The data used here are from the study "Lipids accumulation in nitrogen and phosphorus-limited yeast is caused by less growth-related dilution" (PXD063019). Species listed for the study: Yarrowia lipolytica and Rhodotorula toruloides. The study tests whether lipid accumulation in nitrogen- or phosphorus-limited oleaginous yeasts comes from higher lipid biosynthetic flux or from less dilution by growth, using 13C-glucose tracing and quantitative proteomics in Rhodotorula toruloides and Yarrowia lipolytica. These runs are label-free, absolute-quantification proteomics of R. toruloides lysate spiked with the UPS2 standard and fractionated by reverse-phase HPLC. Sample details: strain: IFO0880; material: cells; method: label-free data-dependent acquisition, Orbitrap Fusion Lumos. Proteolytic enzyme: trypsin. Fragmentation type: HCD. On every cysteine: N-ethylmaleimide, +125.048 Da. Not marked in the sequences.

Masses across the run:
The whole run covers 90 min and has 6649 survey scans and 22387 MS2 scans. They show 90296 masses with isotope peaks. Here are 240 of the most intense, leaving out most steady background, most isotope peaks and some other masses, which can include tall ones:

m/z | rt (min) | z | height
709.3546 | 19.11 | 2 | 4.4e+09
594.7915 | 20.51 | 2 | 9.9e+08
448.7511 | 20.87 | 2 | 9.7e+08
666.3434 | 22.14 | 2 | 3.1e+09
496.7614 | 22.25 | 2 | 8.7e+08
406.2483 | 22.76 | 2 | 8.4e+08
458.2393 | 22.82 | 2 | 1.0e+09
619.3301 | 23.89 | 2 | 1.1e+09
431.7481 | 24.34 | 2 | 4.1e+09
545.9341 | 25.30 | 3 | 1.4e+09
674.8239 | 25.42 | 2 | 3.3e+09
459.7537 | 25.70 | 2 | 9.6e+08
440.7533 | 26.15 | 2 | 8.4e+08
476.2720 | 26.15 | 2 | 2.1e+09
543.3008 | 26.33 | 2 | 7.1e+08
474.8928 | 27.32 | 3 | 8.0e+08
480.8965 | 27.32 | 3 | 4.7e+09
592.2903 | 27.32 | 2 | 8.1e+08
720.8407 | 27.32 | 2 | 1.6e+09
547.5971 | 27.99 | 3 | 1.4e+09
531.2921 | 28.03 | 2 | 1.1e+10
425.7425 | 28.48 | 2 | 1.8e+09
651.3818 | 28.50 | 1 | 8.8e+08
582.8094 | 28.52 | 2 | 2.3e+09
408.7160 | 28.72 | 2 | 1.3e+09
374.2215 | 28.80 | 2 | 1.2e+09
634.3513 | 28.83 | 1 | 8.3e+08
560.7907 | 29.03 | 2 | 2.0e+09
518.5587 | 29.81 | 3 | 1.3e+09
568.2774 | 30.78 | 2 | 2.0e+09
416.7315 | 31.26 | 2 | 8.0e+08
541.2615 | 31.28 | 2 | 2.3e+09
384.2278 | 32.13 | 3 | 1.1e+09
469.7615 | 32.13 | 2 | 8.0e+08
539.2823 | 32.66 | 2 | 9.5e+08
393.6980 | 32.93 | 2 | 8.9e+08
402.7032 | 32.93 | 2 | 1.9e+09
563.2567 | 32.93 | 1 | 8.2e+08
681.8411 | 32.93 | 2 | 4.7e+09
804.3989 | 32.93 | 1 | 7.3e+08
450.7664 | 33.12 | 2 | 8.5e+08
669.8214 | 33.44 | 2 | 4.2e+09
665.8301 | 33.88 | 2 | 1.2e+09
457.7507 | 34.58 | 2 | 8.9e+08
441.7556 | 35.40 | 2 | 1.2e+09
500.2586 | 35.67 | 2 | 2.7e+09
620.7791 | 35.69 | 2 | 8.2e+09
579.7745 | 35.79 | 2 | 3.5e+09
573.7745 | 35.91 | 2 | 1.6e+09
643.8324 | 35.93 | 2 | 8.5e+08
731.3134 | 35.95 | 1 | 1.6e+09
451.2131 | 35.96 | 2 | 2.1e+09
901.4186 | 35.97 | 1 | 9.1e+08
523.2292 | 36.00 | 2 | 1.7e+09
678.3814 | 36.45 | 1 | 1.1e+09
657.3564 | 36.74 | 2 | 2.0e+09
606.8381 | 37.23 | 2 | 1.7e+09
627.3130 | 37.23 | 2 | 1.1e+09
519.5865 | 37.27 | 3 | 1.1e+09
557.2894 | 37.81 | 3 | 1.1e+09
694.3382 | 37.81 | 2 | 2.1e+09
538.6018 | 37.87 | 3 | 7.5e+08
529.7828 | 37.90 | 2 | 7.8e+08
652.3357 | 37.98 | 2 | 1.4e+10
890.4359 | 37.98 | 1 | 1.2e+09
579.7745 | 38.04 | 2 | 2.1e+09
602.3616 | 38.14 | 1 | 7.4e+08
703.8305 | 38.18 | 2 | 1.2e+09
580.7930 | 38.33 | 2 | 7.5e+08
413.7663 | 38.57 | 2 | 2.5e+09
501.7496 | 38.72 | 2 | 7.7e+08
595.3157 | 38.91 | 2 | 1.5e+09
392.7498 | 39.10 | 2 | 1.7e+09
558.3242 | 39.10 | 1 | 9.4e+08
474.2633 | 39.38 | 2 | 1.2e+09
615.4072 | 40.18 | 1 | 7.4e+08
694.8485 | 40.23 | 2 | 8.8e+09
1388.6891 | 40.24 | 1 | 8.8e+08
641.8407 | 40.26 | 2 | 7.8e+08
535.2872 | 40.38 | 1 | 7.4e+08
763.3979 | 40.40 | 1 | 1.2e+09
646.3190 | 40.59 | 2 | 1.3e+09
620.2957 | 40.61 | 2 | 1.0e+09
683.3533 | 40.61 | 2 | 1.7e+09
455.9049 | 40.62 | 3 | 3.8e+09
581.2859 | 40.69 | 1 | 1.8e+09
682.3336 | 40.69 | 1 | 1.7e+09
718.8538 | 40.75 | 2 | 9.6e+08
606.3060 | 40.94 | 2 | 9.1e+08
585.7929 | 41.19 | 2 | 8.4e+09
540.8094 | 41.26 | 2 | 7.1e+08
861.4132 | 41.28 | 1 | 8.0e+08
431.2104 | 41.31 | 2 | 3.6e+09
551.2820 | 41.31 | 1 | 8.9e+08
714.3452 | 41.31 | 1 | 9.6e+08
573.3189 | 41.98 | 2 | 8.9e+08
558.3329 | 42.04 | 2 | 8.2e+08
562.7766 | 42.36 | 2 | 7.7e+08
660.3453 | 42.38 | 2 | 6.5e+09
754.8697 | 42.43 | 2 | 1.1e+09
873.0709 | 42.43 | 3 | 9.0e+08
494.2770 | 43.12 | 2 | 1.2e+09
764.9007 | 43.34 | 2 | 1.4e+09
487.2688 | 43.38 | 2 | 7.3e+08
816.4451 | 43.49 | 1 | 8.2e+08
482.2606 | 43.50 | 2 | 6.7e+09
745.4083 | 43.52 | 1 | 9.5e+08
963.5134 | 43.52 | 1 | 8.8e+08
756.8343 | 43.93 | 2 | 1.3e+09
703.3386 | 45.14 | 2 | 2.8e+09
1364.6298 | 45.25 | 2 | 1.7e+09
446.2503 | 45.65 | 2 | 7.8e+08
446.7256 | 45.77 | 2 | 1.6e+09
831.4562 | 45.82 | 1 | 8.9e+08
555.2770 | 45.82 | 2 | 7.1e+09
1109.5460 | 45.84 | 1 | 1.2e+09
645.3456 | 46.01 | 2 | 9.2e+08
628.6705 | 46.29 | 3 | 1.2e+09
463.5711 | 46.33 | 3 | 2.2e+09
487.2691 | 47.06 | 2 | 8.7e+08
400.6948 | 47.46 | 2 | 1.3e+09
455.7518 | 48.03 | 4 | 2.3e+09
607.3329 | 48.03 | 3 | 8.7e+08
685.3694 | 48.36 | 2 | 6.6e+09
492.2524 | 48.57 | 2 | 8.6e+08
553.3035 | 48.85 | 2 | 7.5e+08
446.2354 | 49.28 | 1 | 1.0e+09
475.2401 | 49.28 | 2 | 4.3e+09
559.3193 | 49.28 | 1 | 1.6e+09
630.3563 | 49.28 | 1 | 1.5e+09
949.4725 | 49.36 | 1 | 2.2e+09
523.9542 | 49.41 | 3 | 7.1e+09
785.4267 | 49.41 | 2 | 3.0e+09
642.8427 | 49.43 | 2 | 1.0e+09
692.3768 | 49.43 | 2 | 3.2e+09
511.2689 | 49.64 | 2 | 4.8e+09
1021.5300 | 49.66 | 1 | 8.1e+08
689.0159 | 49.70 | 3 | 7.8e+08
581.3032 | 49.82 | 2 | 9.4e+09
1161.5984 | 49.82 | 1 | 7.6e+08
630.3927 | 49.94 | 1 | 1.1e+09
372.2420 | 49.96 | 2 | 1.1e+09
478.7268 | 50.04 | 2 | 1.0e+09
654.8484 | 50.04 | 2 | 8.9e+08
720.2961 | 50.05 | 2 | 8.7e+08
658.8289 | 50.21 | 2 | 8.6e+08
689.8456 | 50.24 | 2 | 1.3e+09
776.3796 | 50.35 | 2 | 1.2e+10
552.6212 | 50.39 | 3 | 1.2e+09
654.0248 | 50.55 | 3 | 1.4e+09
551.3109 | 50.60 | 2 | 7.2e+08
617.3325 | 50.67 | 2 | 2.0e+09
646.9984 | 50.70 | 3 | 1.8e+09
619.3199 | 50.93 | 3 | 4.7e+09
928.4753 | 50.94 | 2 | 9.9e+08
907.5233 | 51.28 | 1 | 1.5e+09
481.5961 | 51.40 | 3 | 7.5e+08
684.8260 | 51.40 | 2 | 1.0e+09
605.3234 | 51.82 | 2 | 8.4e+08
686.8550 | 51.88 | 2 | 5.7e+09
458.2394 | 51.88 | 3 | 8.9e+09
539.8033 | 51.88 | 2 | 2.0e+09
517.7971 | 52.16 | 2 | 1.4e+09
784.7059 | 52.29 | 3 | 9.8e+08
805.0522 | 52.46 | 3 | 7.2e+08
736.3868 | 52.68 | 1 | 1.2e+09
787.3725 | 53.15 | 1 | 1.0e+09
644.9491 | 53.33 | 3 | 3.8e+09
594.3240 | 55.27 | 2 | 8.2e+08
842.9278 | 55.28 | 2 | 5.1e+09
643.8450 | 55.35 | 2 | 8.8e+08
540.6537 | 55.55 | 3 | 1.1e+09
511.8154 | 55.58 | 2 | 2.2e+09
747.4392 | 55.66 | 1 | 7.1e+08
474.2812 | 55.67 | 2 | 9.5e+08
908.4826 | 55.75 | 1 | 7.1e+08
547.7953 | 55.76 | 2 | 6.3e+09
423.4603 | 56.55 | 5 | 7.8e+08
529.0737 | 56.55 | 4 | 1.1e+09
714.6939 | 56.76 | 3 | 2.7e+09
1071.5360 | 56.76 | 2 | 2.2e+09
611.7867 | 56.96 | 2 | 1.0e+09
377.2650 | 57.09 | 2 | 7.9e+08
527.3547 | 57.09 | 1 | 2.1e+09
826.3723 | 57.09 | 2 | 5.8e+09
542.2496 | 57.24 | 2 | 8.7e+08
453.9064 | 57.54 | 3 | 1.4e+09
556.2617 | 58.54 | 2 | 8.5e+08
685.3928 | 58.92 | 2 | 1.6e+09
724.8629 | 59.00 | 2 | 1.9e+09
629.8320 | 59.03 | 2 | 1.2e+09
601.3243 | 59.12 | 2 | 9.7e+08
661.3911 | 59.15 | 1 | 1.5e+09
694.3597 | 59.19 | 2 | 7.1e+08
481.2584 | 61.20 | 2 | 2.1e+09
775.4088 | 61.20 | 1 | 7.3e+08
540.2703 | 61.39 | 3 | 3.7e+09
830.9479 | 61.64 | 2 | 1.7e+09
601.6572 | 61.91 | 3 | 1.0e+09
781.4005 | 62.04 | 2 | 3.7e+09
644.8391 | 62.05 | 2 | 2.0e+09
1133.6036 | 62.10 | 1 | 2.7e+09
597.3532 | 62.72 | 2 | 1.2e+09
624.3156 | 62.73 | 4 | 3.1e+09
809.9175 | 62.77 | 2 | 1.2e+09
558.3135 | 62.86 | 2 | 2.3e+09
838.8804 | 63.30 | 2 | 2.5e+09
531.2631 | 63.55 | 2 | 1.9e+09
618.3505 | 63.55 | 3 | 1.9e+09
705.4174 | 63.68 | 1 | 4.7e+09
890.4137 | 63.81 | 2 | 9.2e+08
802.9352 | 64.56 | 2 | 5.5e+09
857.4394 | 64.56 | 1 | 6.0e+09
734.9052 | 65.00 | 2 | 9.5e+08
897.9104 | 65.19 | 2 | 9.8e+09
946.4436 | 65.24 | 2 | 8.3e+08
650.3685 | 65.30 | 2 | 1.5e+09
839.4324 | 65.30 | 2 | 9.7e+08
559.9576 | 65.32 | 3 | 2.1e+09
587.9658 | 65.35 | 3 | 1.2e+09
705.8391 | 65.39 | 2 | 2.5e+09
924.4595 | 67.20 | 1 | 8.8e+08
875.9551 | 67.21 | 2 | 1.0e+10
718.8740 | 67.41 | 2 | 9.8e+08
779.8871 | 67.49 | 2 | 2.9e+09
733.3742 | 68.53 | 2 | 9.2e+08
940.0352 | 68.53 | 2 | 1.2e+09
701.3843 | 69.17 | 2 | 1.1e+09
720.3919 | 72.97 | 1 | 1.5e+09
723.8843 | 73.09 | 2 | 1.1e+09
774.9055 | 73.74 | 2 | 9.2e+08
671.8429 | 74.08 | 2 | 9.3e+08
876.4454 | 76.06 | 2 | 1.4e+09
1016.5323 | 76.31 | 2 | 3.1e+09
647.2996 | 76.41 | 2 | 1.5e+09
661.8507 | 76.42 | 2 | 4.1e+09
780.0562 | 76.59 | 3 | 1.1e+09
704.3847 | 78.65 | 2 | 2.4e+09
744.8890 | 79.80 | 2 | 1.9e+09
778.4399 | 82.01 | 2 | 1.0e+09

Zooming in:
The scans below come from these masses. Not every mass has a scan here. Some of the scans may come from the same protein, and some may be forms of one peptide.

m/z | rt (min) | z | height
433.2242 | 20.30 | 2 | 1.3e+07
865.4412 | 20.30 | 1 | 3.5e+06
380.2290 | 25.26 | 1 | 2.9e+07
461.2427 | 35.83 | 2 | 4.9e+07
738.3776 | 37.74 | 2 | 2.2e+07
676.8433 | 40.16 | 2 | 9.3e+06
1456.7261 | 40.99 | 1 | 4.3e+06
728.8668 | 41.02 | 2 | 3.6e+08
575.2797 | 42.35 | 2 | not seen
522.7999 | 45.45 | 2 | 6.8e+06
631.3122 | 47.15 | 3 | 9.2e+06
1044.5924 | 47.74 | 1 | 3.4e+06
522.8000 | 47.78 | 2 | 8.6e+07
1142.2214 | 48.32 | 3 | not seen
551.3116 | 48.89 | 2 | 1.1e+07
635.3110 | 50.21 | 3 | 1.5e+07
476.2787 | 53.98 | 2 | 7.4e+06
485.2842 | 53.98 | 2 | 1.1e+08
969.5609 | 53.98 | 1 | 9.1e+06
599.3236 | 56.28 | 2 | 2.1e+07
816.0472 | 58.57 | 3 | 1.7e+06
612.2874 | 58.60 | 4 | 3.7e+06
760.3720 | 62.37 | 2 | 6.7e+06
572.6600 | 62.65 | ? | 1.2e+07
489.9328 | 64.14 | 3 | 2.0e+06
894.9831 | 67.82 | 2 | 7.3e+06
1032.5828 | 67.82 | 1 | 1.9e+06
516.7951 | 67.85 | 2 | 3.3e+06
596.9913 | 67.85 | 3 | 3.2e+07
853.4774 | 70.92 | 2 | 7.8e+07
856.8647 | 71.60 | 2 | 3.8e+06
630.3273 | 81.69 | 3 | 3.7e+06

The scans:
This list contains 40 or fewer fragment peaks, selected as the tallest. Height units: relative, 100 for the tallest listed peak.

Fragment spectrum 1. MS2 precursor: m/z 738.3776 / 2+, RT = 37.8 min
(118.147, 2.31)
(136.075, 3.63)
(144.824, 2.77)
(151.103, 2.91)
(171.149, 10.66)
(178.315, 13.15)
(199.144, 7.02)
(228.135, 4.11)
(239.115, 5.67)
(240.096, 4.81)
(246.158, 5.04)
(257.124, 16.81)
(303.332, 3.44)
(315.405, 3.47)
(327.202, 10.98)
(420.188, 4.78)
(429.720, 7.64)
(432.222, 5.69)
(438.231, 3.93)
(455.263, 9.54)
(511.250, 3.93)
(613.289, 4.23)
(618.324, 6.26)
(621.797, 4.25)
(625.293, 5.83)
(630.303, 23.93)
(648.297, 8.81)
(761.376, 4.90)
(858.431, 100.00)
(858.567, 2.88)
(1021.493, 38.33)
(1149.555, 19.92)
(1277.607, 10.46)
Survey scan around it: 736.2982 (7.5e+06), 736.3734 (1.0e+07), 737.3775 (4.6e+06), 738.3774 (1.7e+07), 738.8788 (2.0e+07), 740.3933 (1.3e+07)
Annotation: 246.158 is y2 +AR; 432.222 is y4 +GE; 648.297 is y6 +SE; 761.376 is y7 +L; 858.431 is y8 +P; 429.720 is y8²⁺; 1021.493 is y9 +Y; 511.250 is y9²⁺; 1149.555 is y10 +Q; 1277.607 is y11 +Q; 199.144 is b2 +VV; 327.202 is b3 +Q; 455.263 is b4 +Q; 618.324 is b5 +Y; 630.303 is y11-H2O²⁺; 438.231 is b4-NH3; 171.149 is a2; 228.135 is internal VQ; 257.124 is internal QQ; 420.188 is internal QQY; 136.075 is Imm-Y
Hits: {"VVQQYPLSEGEAR": 0.99}

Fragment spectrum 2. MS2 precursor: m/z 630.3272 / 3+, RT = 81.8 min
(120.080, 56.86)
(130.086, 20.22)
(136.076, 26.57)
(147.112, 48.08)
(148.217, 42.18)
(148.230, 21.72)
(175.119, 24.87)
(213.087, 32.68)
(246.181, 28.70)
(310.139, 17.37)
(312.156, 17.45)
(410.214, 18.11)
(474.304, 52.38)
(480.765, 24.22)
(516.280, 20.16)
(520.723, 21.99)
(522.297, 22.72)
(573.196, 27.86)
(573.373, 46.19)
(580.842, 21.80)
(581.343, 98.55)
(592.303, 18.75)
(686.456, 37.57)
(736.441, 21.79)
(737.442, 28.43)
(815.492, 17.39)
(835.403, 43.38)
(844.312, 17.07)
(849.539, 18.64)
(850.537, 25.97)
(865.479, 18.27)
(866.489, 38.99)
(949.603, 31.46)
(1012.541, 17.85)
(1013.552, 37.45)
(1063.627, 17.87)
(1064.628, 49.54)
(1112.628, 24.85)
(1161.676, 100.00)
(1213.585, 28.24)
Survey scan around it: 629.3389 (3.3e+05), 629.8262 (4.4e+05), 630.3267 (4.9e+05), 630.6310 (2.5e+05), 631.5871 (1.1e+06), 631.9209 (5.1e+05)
Annotation: none
Hits: not identified

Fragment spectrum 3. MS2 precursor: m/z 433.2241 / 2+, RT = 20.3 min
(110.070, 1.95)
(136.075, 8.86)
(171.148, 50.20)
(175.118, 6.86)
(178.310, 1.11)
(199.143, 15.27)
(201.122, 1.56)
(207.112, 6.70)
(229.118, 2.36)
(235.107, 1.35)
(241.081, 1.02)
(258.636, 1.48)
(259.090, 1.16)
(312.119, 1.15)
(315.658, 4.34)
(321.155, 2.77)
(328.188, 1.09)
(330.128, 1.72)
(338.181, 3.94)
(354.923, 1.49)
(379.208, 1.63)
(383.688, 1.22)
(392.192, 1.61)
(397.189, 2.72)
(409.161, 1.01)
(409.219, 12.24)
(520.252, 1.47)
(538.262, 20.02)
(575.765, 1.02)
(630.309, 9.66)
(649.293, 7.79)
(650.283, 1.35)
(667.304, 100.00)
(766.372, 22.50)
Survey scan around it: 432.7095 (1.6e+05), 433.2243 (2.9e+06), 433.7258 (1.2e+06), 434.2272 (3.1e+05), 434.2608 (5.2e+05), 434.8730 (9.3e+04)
Annotation: 175.118 is y1 +R; 338.181 is y2 +Y; 409.219 is y3 +A; 538.262 is y4 +E; 667.304 is y5 +E; 766.372 is y6 +V; 383.688 is y6²⁺; 199.143 is b2 +VV; 328.188 is b3 +E; 321.155 is y2-NH3; 392.192 is y3-NH3; 520.252 is y4-H2O; 649.293 is y5-H2O; 650.283 is y5-NH3; 171.148 is a2; 201.122 is internal VE-CO; 207.112 is internal AY-CO; 229.118 is internal VE; 235.107 is internal AY; 241.081 is internal EE-H2O; 259.090 is internal EE; 312.119 is internal EEA-H2O; 330.128 is internal EEA; 136.075 is Imm-Y
Hits: {"VVEEAYR": 0.99}

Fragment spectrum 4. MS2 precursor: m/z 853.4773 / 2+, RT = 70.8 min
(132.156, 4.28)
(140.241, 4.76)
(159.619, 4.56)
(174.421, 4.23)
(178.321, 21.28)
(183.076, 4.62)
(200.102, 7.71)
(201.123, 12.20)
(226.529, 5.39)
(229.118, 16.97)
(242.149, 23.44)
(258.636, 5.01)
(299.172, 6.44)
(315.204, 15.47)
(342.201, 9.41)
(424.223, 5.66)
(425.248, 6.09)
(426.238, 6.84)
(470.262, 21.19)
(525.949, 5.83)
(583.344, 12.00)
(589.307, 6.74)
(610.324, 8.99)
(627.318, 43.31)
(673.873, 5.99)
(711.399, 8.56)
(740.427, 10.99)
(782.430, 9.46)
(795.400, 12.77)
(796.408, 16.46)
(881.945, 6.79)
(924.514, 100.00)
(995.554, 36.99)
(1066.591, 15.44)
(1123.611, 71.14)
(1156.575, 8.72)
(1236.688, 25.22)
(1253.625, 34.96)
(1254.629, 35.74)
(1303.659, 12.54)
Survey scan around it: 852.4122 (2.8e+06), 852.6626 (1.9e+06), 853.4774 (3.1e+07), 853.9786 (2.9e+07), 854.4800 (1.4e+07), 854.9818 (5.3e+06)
Annotation: 315.204 is y3 +PAK; 740.427 is y7; 924.514 is y9 +PS; 995.554 is y10 +A; 1066.591 is y11 +A; 1123.611 is y12 +G; 1236.688 is y13 +L; 229.118 is b2 +DI; 342.201 is b3 +L; 470.262 is b4 +Q; 583.344 is b5 +L; 711.399 is b7 +GA; 782.430 is b8 +A; 425.248 is y4-H2O; 426.238 is y4-NH3; 673.873 is y14-H2O²⁺; 201.123 is a2; 200.102 is internal GAA; 242.149 is internal LQ; 299.172 is internal QLG
Hits: {"DILQLGAAPSPSLQPAK": 0.99}

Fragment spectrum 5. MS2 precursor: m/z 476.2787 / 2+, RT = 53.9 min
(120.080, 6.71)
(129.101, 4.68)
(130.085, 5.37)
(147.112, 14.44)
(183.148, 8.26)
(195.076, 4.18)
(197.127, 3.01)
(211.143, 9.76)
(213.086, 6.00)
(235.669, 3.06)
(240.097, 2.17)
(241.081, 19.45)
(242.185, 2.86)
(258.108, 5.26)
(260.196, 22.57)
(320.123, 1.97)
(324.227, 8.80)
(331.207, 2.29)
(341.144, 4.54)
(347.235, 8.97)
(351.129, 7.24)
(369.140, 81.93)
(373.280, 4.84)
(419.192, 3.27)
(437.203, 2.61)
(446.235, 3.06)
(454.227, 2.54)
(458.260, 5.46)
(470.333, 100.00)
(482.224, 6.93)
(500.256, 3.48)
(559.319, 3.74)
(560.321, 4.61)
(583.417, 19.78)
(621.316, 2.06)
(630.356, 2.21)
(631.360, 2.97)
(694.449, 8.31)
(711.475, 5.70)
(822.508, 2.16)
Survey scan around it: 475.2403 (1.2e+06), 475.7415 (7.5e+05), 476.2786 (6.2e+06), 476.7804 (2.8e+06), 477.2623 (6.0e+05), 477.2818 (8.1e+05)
Annotation: 147.112 is y1 +K; 260.196 is y2 +L; 373.280 is y3 +I; 470.333 is y4 +P; 235.669 is y4²⁺; 583.417 is y5 +L; 711.475 is y6 +Q; 822.508 is y7 +E(-18.01); 241.081 is b2 +EE(-18.01); 369.140 is b3 +Q; 482.224 is b4 +L; 129.101 is y1-H2O; 130.085 is y1-NH3; 242.185 is y2-H2O; 694.449 is y6-NH3; 351.129 is b3-H2O; 213.086 is a2; 341.144 is a3; 454.227 is a4; 183.148 is internal LP-CO; 211.143 is internal LP; 240.097 is internal E(-18.01)Q; 324.227 is internal LPI
Hits: {"EE(-18.01)QLPILK": 0.50, "E(-18.01)EQLPILK": 0.35}

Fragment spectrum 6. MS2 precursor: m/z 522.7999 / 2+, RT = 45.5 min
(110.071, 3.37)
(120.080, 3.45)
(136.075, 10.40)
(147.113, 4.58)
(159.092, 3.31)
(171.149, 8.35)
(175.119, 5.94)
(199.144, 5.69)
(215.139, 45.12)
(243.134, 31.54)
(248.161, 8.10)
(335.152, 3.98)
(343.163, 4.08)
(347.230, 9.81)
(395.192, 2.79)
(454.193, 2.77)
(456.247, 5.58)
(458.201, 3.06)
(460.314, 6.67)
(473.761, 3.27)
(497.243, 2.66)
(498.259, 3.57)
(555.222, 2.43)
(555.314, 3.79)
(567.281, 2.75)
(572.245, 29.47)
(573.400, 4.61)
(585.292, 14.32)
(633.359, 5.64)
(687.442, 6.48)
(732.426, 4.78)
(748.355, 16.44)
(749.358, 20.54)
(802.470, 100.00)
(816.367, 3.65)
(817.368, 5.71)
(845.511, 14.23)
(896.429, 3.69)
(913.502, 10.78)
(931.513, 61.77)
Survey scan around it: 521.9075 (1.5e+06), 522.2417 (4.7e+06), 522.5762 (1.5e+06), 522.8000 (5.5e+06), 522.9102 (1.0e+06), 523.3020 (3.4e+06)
Annotation: 147.113 is y1 +K; 248.161 is y2 +T; 347.230 is y3 +V; 460.314 is y4 +L; 573.400 is y5 +L; 687.442 is y6 +N; 802.470 is y7 +D; 931.513 is y8 +E; 243.134 is b2 +IE; 585.292 is b5 +DNL; 913.502 is y8-H2O; 454.193 is b4-H2O; 567.281 is b5-H2O; 215.139 is a2; 343.163 is internal DNL; 456.247 is internal DNLL
Hits: {"IEDNLLVTK": 0.99}

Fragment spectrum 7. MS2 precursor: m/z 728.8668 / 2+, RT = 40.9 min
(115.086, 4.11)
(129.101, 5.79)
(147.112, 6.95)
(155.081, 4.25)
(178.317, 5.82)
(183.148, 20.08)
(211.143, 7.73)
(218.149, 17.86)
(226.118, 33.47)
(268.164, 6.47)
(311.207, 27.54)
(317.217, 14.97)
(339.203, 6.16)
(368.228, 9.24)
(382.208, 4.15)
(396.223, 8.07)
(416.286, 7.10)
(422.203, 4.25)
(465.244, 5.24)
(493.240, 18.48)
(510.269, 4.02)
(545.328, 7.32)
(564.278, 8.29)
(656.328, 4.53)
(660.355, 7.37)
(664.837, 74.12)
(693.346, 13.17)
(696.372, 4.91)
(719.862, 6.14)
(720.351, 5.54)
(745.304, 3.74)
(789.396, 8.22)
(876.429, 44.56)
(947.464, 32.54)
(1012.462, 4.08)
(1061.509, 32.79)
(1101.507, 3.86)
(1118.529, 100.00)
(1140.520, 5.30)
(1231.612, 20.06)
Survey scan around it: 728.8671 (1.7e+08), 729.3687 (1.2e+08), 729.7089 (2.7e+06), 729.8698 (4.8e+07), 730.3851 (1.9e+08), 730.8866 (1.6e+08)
Annotation: 147.112 is y1 +K; 218.149 is y2 +A; 317.217 is y3 +V; 416.286 is y4 +V; 545.328 is y5 +E; 660.355 is y6 +D; 789.396 is y7 +E; 876.429 is y8 +S; 947.464 is y9 +A; 1061.509 is y10 +N; 1118.529 is y11 +G; 1231.612 is y12 +L; 664.837 is y13²⁺ +P; 693.346 is y14²⁺ +G; 226.118 is b3 +AGP; 339.203 is b4 +L; 396.223 is b5 +G; 510.269 is b6 +N; 1140.520 is b12; 129.101 is y1-H2O; 1101.507 is y11-NH3; 656.328 is y13-NH3²⁺; 493.240 is b6-NH3; 564.278 is b7-NH3; 311.207 is a4; 368.228 is a5; 719.862 is prec-H2O²⁺; 720.351 is prec-NH3²⁺; 155.081 is internal GP; 183.148 is internal PL-CO; 211.143 is internal PL; 268.164 is internal GPL; 382.208 is internal PLGN
Hits: {"AGPLGNASEDEVVAK": 0.99}

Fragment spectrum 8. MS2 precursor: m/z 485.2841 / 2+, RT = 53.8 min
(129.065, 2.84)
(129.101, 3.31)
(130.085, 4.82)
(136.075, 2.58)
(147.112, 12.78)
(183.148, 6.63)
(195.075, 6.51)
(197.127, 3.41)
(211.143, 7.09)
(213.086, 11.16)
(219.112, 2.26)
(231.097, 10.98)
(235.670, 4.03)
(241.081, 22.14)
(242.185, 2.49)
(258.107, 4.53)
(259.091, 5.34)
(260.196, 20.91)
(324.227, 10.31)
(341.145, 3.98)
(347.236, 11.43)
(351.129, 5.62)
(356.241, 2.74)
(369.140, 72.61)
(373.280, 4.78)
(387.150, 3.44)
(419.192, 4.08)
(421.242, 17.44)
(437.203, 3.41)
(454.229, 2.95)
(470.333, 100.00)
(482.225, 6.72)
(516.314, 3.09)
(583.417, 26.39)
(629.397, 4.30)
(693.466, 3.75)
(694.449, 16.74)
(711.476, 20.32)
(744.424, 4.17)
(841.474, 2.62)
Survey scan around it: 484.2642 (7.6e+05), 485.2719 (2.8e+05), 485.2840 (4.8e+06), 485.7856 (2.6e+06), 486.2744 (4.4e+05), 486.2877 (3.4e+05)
Annotation: 147.112 is y1 +K; 260.196 is y2 +L; 373.280 is y3 +I; 470.333 is y4 +P; 235.670 is y4²⁺; 583.417 is y5 +L; 711.476 is y6 +Q; 356.241 is y6²⁺; 259.091 is b2 +EE; 387.150 is b3 +Q; 129.101 is y1-H2O; 130.085 is y1-NH3; 242.185 is y2-H2O; 694.449 is y6-NH3; 241.081 is b2-H2O; 369.140 is b3-H2O; 482.225 is b4-H2O; 231.097 is a2; 183.148 is internal LP-CO; 211.143 is internal LP; 258.107 is internal EQ; 324.227 is internal LPI
Hits: {"EEQLPILK": 0.99}

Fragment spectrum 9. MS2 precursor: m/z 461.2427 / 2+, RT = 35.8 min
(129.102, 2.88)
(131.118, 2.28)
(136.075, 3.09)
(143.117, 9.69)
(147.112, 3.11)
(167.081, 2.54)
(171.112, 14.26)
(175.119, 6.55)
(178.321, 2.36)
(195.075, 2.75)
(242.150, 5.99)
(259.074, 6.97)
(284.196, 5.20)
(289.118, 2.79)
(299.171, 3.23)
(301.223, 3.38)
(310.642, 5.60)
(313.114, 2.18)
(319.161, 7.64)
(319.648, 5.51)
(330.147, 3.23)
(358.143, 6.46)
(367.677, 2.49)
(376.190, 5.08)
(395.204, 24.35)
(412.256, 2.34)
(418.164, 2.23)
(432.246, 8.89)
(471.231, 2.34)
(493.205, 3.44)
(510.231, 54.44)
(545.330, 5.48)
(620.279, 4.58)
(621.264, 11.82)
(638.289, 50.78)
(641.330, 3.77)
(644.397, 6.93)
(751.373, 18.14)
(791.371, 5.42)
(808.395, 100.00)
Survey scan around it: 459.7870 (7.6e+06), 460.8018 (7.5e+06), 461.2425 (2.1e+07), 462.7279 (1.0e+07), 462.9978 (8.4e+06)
Annotation: 175.119 is y1 +R; 395.204 is y3 +GY; 510.231 is y4 +N(+0.98); 638.289 is y5 +Q; 319.648 is y5²⁺; 751.373 is y6 +L; 376.190 is y6²⁺; 808.395 is y7 +G; 171.112 is b2 +IG; 284.196 is b3 +L; 412.256 is b4 +Q; 493.205 is y4-NH3; 621.264 is y5-NH3; 367.677 is y6-NH3²⁺; 791.371 is y7-NH3; 143.117 is a2; 242.150 is internal LQ; 299.171 is internal GLQ; 136.075 is Imm-Y
Hits: {"IGLQN(+0.98)GYR": 0.99}

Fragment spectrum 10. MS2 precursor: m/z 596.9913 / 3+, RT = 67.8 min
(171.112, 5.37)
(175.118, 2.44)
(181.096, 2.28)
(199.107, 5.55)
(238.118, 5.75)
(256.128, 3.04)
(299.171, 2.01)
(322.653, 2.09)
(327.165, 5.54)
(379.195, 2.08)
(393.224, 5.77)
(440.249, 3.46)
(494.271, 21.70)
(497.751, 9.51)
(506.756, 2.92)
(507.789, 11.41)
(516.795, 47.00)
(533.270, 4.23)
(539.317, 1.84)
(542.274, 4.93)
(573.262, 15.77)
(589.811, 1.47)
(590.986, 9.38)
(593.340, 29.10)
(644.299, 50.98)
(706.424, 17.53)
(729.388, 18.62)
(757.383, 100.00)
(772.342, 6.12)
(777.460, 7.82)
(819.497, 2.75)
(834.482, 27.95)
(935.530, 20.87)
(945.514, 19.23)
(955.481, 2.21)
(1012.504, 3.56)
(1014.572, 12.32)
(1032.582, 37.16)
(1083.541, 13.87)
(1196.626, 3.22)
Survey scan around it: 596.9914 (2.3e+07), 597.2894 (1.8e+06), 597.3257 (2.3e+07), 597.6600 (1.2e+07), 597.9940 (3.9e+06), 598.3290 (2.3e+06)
Annotation: 175.118 is y1 +R; 393.224 is y3 +FA; 494.271 is y4 +T; 593.340 is y5 +V; 706.424 is y6 +L; 777.460 is y7 +A; 834.482 is y8 +G; 935.530 is y9 +T; 1032.582 is y10 +P; 516.795 is y10²⁺; 573.262 is b5; 644.299 is b6 +A; 322.653 is b6²⁺; 757.383 is b7 +L; 379.195 is b7²⁺; 955.481 is b9 +PT; 1012.504 is b10 +G; 506.756 is b10²⁺; 1083.541 is b11 +A; 542.274 is b11²⁺; 1196.626 is b12 +L; 1014.572 is y10-H2O; 507.789 is y10-H2O²⁺; 497.751 is b10-H2O²⁺; 533.270 is b11-H2O²⁺; 589.811 is b12-H2O²⁺; 729.388 is a7; 590.986 is prec-H2O³⁺; 171.112 is internal PT-CO; 181.096 is internal PT-H2O; 199.107 is internal PT; 238.118 is internal PTG-H2O; 256.128 is internal PTG; 327.165 is internal PTGA; 440.249 is internal PTGAL; 539.317 is internal PTGALV
Hits: {"RTAEDALPTGALVTFAR": 0.99}

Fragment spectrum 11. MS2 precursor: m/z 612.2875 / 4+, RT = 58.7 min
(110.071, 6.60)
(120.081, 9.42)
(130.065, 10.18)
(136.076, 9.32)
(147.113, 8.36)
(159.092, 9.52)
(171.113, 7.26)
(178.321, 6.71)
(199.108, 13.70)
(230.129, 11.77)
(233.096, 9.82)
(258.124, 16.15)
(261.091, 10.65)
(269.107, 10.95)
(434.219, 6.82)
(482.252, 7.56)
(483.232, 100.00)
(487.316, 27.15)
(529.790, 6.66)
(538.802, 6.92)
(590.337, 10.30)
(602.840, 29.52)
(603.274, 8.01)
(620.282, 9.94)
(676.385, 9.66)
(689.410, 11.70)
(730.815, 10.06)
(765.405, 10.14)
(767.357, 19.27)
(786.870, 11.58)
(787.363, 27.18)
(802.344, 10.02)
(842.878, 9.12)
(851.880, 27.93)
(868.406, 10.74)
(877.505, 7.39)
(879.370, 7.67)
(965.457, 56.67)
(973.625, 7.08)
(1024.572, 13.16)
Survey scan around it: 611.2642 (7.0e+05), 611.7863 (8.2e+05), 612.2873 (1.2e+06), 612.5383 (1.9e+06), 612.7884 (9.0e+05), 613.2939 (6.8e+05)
Annotation: 147.113 is y1 +K; 590.337 is y5; 689.410 is y6 +V; 842.878 is y14²⁺; 269.107 is b2 +MH; 879.370 is b15²⁺; 767.357 is b20³⁺; 110.071 is Imm-H
Hits: {"MHPPLADHQQGSCTEVMQALK": 0.90}

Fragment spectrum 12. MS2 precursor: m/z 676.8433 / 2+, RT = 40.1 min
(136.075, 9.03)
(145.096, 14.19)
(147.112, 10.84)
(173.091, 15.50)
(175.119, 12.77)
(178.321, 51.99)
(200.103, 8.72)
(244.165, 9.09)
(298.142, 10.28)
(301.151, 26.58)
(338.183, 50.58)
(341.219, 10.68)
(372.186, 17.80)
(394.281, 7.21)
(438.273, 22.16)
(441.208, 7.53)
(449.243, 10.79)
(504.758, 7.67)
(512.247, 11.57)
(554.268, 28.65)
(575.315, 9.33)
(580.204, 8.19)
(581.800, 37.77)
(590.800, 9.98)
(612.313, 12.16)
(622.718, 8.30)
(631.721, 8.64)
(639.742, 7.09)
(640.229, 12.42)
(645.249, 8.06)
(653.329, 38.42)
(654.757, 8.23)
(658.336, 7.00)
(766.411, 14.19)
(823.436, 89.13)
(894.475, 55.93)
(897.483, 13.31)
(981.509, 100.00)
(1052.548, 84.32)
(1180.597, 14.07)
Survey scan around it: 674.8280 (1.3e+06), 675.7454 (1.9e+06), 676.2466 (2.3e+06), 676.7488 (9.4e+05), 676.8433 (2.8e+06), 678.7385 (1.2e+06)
Annotation: 175.119 is y1 +R; 338.183 is y2 +Y; 554.268 is y4 +TD; 653.329 is y5 +V; 766.411 is y6 +L; 823.436 is y7 +G; 894.475 is y8 +A; 981.509 is y9 +S; 1052.548 is y10 +A; 1180.597 is y11 +Q; 590.800 is y11²⁺; 173.091 is b2 +TA; 301.151 is b3 +Q; 372.186 is b4 +A; 581.800 is y11-H2O²⁺; 441.208 is b5-H2O; 512.247 is b6-H2O; 145.096 is a2; 200.103 is internal AQ; 341.219 is internal AGLV; 136.075 is Imm-Y
Hits: {"TAQASAGLVTDYR": 0.99}

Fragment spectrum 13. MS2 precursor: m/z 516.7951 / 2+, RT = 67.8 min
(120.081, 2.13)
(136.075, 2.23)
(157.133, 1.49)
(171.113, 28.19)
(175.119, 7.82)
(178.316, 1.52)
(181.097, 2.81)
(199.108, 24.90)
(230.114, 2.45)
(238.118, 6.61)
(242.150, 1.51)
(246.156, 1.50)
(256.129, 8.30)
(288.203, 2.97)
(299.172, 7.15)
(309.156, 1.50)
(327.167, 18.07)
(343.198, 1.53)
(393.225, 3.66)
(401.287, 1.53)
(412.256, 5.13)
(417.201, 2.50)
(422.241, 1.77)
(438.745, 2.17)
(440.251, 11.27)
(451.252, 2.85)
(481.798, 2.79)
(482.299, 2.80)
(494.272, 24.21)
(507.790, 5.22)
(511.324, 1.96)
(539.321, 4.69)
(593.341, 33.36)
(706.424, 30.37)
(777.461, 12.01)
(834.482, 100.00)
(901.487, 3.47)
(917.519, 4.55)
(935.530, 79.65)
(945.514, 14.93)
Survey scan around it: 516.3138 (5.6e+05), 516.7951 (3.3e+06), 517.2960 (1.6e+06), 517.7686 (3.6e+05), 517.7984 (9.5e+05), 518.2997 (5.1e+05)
Compared with scan 10, this peptide measures about 756.38 Da lighter. The two peak together, so the shorter may have broken off the longer in the ion source. Shared peaks include scan 10's y1, y3, y4, y5, y6, y7, y8 and y9. Shifted by that mass: that scan's b9 to 199.108 (b2 here), b10 to 256.129 (b3 here), b11 to 327.167 (b4 here), b12 to 440.251 (b5 here).
Annotation: 175.119 is y1 +R; 246.156 is y2 +A; 393.225 is y3 +F; 494.272 is y4 +T; 593.341 is y5 +V; 706.424 is y6 +L; 777.461 is y7 +A; 834.482 is y8 +G; 935.530 is y9 +T; 199.108 is b2 +PT; 256.129 is b3 +G; 327.167 is b4 +A; 440.251 is b5 +L; 539.321 is b6 +V; 917.519 is y9-H2O; 181.097 is b2-H2O; 238.118 is b3-H2O; 309.156 is b4-H2O; 422.241 is b5-H2O; 171.113 is a2; 299.172 is a4; 412.256 is a5; 511.324 is a6; 507.790 is prec-H2O²⁺; 230.114 is internal TGA; 242.150 is internal GAL; 343.198 is internal TGAL; 120.081 is Imm-F
Hits: {"PTGALVTFAR": 0.99}

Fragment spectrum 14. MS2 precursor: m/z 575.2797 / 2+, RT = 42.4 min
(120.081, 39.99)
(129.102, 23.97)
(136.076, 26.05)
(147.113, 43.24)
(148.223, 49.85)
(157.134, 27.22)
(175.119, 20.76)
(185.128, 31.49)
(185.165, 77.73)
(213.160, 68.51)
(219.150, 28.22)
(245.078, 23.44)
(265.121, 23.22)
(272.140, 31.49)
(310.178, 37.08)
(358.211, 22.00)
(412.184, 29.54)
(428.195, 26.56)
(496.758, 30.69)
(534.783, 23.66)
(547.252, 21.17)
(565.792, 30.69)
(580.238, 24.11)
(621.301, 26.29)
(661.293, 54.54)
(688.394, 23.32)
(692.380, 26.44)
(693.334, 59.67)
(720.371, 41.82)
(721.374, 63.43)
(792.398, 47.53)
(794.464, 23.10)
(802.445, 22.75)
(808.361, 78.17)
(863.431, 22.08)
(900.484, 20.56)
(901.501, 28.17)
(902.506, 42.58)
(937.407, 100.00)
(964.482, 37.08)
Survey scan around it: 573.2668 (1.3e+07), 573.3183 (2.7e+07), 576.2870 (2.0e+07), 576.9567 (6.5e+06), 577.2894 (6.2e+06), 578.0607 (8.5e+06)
Annotation: 175.119 is y1 +R; 661.293 is y6; 808.361 is y7 +F; 937.407 is y8 +E; 213.160 is b2 +VL; 185.165 is a2; 120.081 is Imm-F
Hits: {"VLEFGQADDR": 0.90}

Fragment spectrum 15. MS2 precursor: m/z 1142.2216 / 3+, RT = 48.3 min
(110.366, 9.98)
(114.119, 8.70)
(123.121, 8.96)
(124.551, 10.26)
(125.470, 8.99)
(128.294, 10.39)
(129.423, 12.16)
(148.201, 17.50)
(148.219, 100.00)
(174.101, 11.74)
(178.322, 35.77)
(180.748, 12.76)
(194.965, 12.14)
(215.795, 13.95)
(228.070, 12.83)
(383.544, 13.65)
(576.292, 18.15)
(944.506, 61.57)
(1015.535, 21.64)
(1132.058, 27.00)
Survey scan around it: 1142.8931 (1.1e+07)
Annotation: none
Hits: no reliable match

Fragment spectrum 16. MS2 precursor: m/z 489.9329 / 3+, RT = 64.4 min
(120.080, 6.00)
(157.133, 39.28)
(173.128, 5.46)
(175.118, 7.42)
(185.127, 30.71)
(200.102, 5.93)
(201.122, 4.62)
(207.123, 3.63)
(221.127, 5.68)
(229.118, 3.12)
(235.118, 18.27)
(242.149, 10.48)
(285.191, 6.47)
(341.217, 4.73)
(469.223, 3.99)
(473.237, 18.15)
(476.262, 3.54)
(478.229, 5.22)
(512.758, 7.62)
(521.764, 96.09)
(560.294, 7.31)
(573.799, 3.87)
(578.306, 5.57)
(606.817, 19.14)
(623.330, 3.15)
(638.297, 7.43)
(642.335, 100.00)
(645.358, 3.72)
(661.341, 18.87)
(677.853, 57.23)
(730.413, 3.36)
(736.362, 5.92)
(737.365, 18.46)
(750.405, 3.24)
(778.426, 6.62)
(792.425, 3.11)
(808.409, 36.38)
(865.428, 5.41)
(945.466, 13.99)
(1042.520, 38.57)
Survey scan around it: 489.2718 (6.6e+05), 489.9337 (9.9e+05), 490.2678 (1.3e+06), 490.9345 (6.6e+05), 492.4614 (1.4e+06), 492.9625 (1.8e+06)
Annotation: 175.118 is y1 +R; 560.294 is y5; 661.341 is y6 +T; 808.409 is y7 +F; 945.466 is y8 +H; 473.237 is y8²⁺; 1042.520 is y9 +P; 521.764 is y9²⁺; 578.306 is y10²⁺ +L; 606.817 is y11²⁺ +G; 642.335 is y12²⁺ +A; 677.853 is y13²⁺ +A; 185.127 is b2 +LA; 512.758 is y9-H2O²⁺; 157.133 is a2; 200.102 is internal AAG; 207.123 is internal PH-CO; 235.118 is internal PH; 242.149 is internal AGL; 120.080 is Imm-F
Hits: {"LAAGLPHFTAGWAR": 0.99}

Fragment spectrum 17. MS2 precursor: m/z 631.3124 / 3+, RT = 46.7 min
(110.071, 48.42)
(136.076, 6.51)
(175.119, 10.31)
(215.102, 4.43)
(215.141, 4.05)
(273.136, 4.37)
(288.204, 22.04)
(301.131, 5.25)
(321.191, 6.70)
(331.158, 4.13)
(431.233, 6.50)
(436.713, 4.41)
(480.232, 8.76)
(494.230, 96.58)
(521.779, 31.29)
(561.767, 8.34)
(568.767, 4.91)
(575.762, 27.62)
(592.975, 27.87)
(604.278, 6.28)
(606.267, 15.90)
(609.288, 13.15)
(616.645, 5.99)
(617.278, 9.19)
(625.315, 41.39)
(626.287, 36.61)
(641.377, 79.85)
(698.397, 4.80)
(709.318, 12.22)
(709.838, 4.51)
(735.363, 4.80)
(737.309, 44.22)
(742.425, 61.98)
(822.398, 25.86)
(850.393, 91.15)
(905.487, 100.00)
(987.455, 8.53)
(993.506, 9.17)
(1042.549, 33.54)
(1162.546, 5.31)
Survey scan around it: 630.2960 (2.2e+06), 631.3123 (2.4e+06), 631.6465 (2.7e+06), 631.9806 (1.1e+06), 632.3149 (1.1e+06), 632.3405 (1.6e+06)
Annotation: 175.119 is y1 +R; 641.377 is y5; 321.191 is y5²⁺; 742.425 is y6 +T; 905.487 is y7 +Y; 1042.549 is y8 +H; 521.779 is y8²⁺; 592.975 is y14³⁺; 606.267 is b5; 737.309 is b6 +M; 850.393 is b7 +I; 987.455 is b8 +H; 494.230 is b8²⁺; 575.762 is b9²⁺ +Y; 626.287 is b10²⁺ +T; 617.278 is b10-H2O²⁺; 822.398 is a7; 625.315 is prec-H2O³⁺; 273.136 is internal HY-CO; 301.131 is internal HY; 110.071 is Imm-H; 136.076 is Imm-Y
Hits: {"DRGYNMIHYTPLQQR": 0.99}

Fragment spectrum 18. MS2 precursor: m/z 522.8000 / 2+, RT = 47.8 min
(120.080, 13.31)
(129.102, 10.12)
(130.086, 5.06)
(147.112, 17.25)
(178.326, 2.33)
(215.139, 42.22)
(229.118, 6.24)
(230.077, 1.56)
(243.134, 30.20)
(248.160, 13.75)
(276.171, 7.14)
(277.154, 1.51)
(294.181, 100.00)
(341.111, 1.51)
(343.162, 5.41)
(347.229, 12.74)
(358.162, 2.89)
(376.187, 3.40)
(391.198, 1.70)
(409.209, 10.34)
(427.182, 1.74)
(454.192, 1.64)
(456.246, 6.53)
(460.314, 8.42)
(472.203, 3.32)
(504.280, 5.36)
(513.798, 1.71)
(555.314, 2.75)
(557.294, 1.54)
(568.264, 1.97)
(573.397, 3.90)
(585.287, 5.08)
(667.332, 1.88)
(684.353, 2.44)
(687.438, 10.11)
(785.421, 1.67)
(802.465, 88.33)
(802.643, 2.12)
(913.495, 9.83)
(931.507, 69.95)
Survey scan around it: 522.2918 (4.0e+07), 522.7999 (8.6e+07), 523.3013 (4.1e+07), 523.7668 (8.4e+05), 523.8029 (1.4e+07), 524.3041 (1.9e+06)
Same precursor as scan 6, but 2 min later. The peaks in common include scan 6's y1, y2, y3, y4, y5, y6, y7 and y8.
Annotation: 147.112 is y1 +K; 248.160 is y2 +T; 347.229 is y3 +V; 460.314 is y4 +L; 573.397 is y5 +L; 687.438 is y6 +N; 802.465 is y7 +D; 931.507 is y8 +E; 243.134 is b2 +IE; 358.162 is b3 +D; 472.203 is b4 +N; 585.287 is b5 +L; 129.102 is y1-H2O; 130.086 is y1-NH3; 913.495 is y8-H2O; 454.192 is b4-H2O; 568.264 is b5-NH3; 215.139 is a2; 557.294 is a5; 513.798 is prec-H2O²⁺; 230.077 is internal DN; 343.162 is internal DNL; 456.246 is internal DNLL
Hits: {"IEDNLLVTK": 0.99}

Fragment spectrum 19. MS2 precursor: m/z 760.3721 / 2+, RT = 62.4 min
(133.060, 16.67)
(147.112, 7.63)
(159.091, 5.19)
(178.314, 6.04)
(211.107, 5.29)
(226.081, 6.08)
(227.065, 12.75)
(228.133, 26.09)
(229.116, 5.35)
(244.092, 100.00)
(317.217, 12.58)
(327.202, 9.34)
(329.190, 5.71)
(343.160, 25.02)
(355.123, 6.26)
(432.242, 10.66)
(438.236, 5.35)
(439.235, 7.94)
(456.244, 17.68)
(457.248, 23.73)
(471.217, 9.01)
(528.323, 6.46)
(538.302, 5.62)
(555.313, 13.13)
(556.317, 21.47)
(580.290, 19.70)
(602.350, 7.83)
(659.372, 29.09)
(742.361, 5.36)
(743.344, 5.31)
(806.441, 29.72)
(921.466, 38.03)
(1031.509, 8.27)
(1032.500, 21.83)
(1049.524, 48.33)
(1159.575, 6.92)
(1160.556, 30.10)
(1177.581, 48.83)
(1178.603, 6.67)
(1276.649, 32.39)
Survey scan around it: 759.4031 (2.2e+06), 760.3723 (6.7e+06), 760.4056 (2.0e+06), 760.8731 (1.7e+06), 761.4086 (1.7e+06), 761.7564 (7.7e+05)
Annotation: 147.112 is y1 +K; 317.217 is y3 +GL; 432.242 is y4 +D; 602.350 is y6 +GL; 659.372 is y7 +G; 806.441 is y8 +F; 921.466 is y9 +D; 1049.524 is y10 +Q; 1177.581 is y11 +Q; 1276.649 is y12 +V; 244.092 is b2 +DQ; 343.160 is b3 +V; 471.217 is b4 +Q; 1031.509 is y10-H2O; 1032.500 is y10-NH3; 1159.575 is y11-H2O; 1160.556 is y11-NH3; 580.290 is y11-H2O²⁺; 226.081 is b2-H2O; 227.065 is b2-NH3; 228.133 is internal QV; 229.116 is internal LD
Hits: {"DQVQQDFGGLDGLK": 0.99}

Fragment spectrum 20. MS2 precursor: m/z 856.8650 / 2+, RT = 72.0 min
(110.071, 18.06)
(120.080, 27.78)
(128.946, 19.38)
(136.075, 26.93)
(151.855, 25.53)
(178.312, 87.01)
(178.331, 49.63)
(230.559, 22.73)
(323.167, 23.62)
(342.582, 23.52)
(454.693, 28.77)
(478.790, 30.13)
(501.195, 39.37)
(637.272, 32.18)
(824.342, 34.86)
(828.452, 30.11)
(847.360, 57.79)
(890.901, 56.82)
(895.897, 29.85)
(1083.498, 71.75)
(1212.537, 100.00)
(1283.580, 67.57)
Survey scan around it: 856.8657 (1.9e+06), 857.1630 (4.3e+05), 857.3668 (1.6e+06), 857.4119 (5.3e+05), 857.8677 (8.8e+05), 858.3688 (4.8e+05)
Annotation: 637.272 is y4; 1083.498 is y8; 1212.537 is y9 +E; 1283.580 is y10 +A; 501.195 is b5; 120.080 is Imm-F; 136.075 is Imm-Y
Hits: {"DENAAEAEFVAYCR": 0.90}

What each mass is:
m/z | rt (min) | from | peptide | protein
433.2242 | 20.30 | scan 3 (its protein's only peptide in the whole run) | VVEEAYR | 2-methoxy-6-polyprenyl-1,4-benzoquinol methylase, mitochondrial (A0A0K3CNQ2) (rests on one peptide)
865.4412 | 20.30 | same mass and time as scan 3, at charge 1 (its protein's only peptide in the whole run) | VVEEAYR | 2-methoxy-6-polyprenyl-1,4-benzoquinol methylase, mitochondrial (A0A0K3CNQ2) (rests on one peptide)
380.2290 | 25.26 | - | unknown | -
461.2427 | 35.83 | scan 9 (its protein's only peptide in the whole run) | IGLQN(+0.98)GYR | BY PROTMAP: gi|472584787|gb|EMS22362.1| aldo/keto reductase [Rhodosporidium toruloides NP11] gi|647401078|emb|CDR47047.1| RHTO0S13e05160g1_1 [Rhodosporidium toruloides] (A0A0K3CS68) (rests on one peptide)
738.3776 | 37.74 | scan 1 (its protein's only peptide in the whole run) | VVQQYPLSEGEAR | RHTO0S01e05072g1_1 (A0A061ADT5) (rests on one peptide)
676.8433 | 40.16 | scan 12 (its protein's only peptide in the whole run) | TAQASAGLVTDYR | Pyridoxal phosphate-dependent transferase (A0A2S9ZZQ5) (rests on one peptide)
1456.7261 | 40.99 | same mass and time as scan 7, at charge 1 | AGPLGNASEDEVVAK | BY PROTMAP: gi|472580857|gb|EMS18624.1| Xaa-Pro dipeptidase [Rhodosporidium toruloides NP11] gi|647403497|emb|CDR49611.1| RHTO0S28e01640g1_1 [Rhodosporidium toruloides] (A0A0K3CAP4)
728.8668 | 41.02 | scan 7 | AGPLGNASEDEVVAK | BY PROTMAP: gi|472580857|gb|EMS18624.1| Xaa-Pro dipeptidase [Rhodosporidium toruloides NP11] gi|647403497|emb|CDR49611.1| RHTO0S28e01640g1_1 [Rhodosporidium toruloides] (A0A0K3CAP4)
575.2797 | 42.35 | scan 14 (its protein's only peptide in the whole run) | VLEFGQADDR | Proteophosphoglycan ppg4 (A0A0K3CMU7) (rests on one peptide)
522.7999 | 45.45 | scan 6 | IEDNLLVTK | BY PROTMAP: gi|472580857|gb|EMS18624.1| Xaa-Pro dipeptidase [Rhodosporidium toruloides NP11] gi|647403497|emb|CDR49611.1| RHTO0S28e01640g1_1 [Rhodosporidium toruloides] (A0A0K3CAP4)
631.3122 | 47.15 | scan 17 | DRGYNMIHYTPLQQR | Glycogen debranching enzyme (A0A0K3C9R9)
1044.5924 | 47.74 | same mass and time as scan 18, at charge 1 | IEDNLLVTK | BY PROTMAP: gi|472580857|gb|EMS18624.1| Xaa-Pro dipeptidase [Rhodosporidium toruloides NP11] gi|647403497|emb|CDR49611.1| RHTO0S28e01640g1_1 [Rhodosporidium toruloides] (A0A0K3CAP4)
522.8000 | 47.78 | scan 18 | IEDNLLVTK | BY PROTMAP: gi|472580857|gb|EMS18624.1| Xaa-Pro dipeptidase [Rhodosporidium toruloides NP11] gi|647403497|emb|CDR49611.1| RHTO0S28e01640g1_1 [Rhodosporidium toruloides] (A0A0K3CAP4)
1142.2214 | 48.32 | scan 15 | unknown | -
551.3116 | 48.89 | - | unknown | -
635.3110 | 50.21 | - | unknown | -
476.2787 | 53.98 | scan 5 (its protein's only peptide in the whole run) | EE(-18.01)QLPILK (site uncertain) | DUF1014-domain-containing protein (A0A2T0AEY3) (rests on one peptide)
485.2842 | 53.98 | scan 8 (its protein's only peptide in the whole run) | EEQLPILK | DUF1014-domain-containing protein (A0A2T0AEY3) (rests on one peptide)
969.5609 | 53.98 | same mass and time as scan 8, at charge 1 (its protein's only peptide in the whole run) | EEQLPILK | DUF1014-domain-containing protein (A0A2T0AEY3) (rests on one peptide)
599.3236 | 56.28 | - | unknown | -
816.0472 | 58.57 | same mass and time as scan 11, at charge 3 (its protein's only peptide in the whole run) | MHPPLADHQQGSCTEVMQALK | COX assembly mitochondrial protein (A0A061B8H2) (rests on one peptide)
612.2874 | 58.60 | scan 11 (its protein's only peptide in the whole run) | MHPPLADHQQGSCTEVMQALK | COX assembly mitochondrial protein (A0A061B8H2) (rests on one peptide)
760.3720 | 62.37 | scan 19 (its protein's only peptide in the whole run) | DQVQQDFGGLDGLK | Superoxide dismutase (A0A2T0A5F0) (rests on one peptide)
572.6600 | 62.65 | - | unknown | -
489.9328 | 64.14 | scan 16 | LAAGLPHFTAGWAR | Glycogen debranching enzyme (A0A0K3C9R9)
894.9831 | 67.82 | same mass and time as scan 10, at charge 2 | RTAEDALPTGALVTFAR | Glycogen debranching enzyme (A0A0K3C9R9)
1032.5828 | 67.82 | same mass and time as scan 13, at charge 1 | PTGALVTFAR | Glycogen debranching enzyme (A0A0K3C9R9)
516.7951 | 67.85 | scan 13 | PTGALVTFAR | Glycogen debranching enzyme (A0A0K3C9R9)
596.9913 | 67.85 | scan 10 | RTAEDALPTGALVTFAR | Glycogen debranching enzyme (A0A0K3C9R9)
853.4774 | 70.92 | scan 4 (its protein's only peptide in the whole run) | DILQLGAAPSPSLQPAK | SWR1-complex protein 4 (A0A0K3CK87) (rests on one peptide)
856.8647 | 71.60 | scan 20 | DENAAEAEFVAYCR | BY PROTMAP: gi|472580857|gb|EMS18624.1| Xaa-Pro dipeptidase [Rhodosporidium toruloides NP11] gi|647403497|emb|CDR49611.1| RHTO0S28e01640g1_1 [Rhodosporidium toruloides] (A0A0K3CAP4)
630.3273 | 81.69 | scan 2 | unknown | -

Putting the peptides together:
- Scans 6, 7, 18 and 20: 3 peptides of BY PROTMAP: gi|472580857|gb|EMS18624.1| Xaa-Pro dipeptidase [Rhodosporidium toruloides NP11] gi|647403497|emb|CDR49611.1| RHTO0S28e01640g1_1 [Rhodosporidium toruloides] (FGENESH: predicted gene_5.200, A0A0K3CAP4). These scans cover residues 214-227, 344-358 and 450-458 of its 485 residues.
- Scans 10, 13, 16 and 17: 4 peptides of Glycogen debranching enzyme (FGENESH: predicted gene_2.643, A0A0K3C9R9). These scans cover residues 226-240, 741-757 and 1129-1142 of its 1598 residues.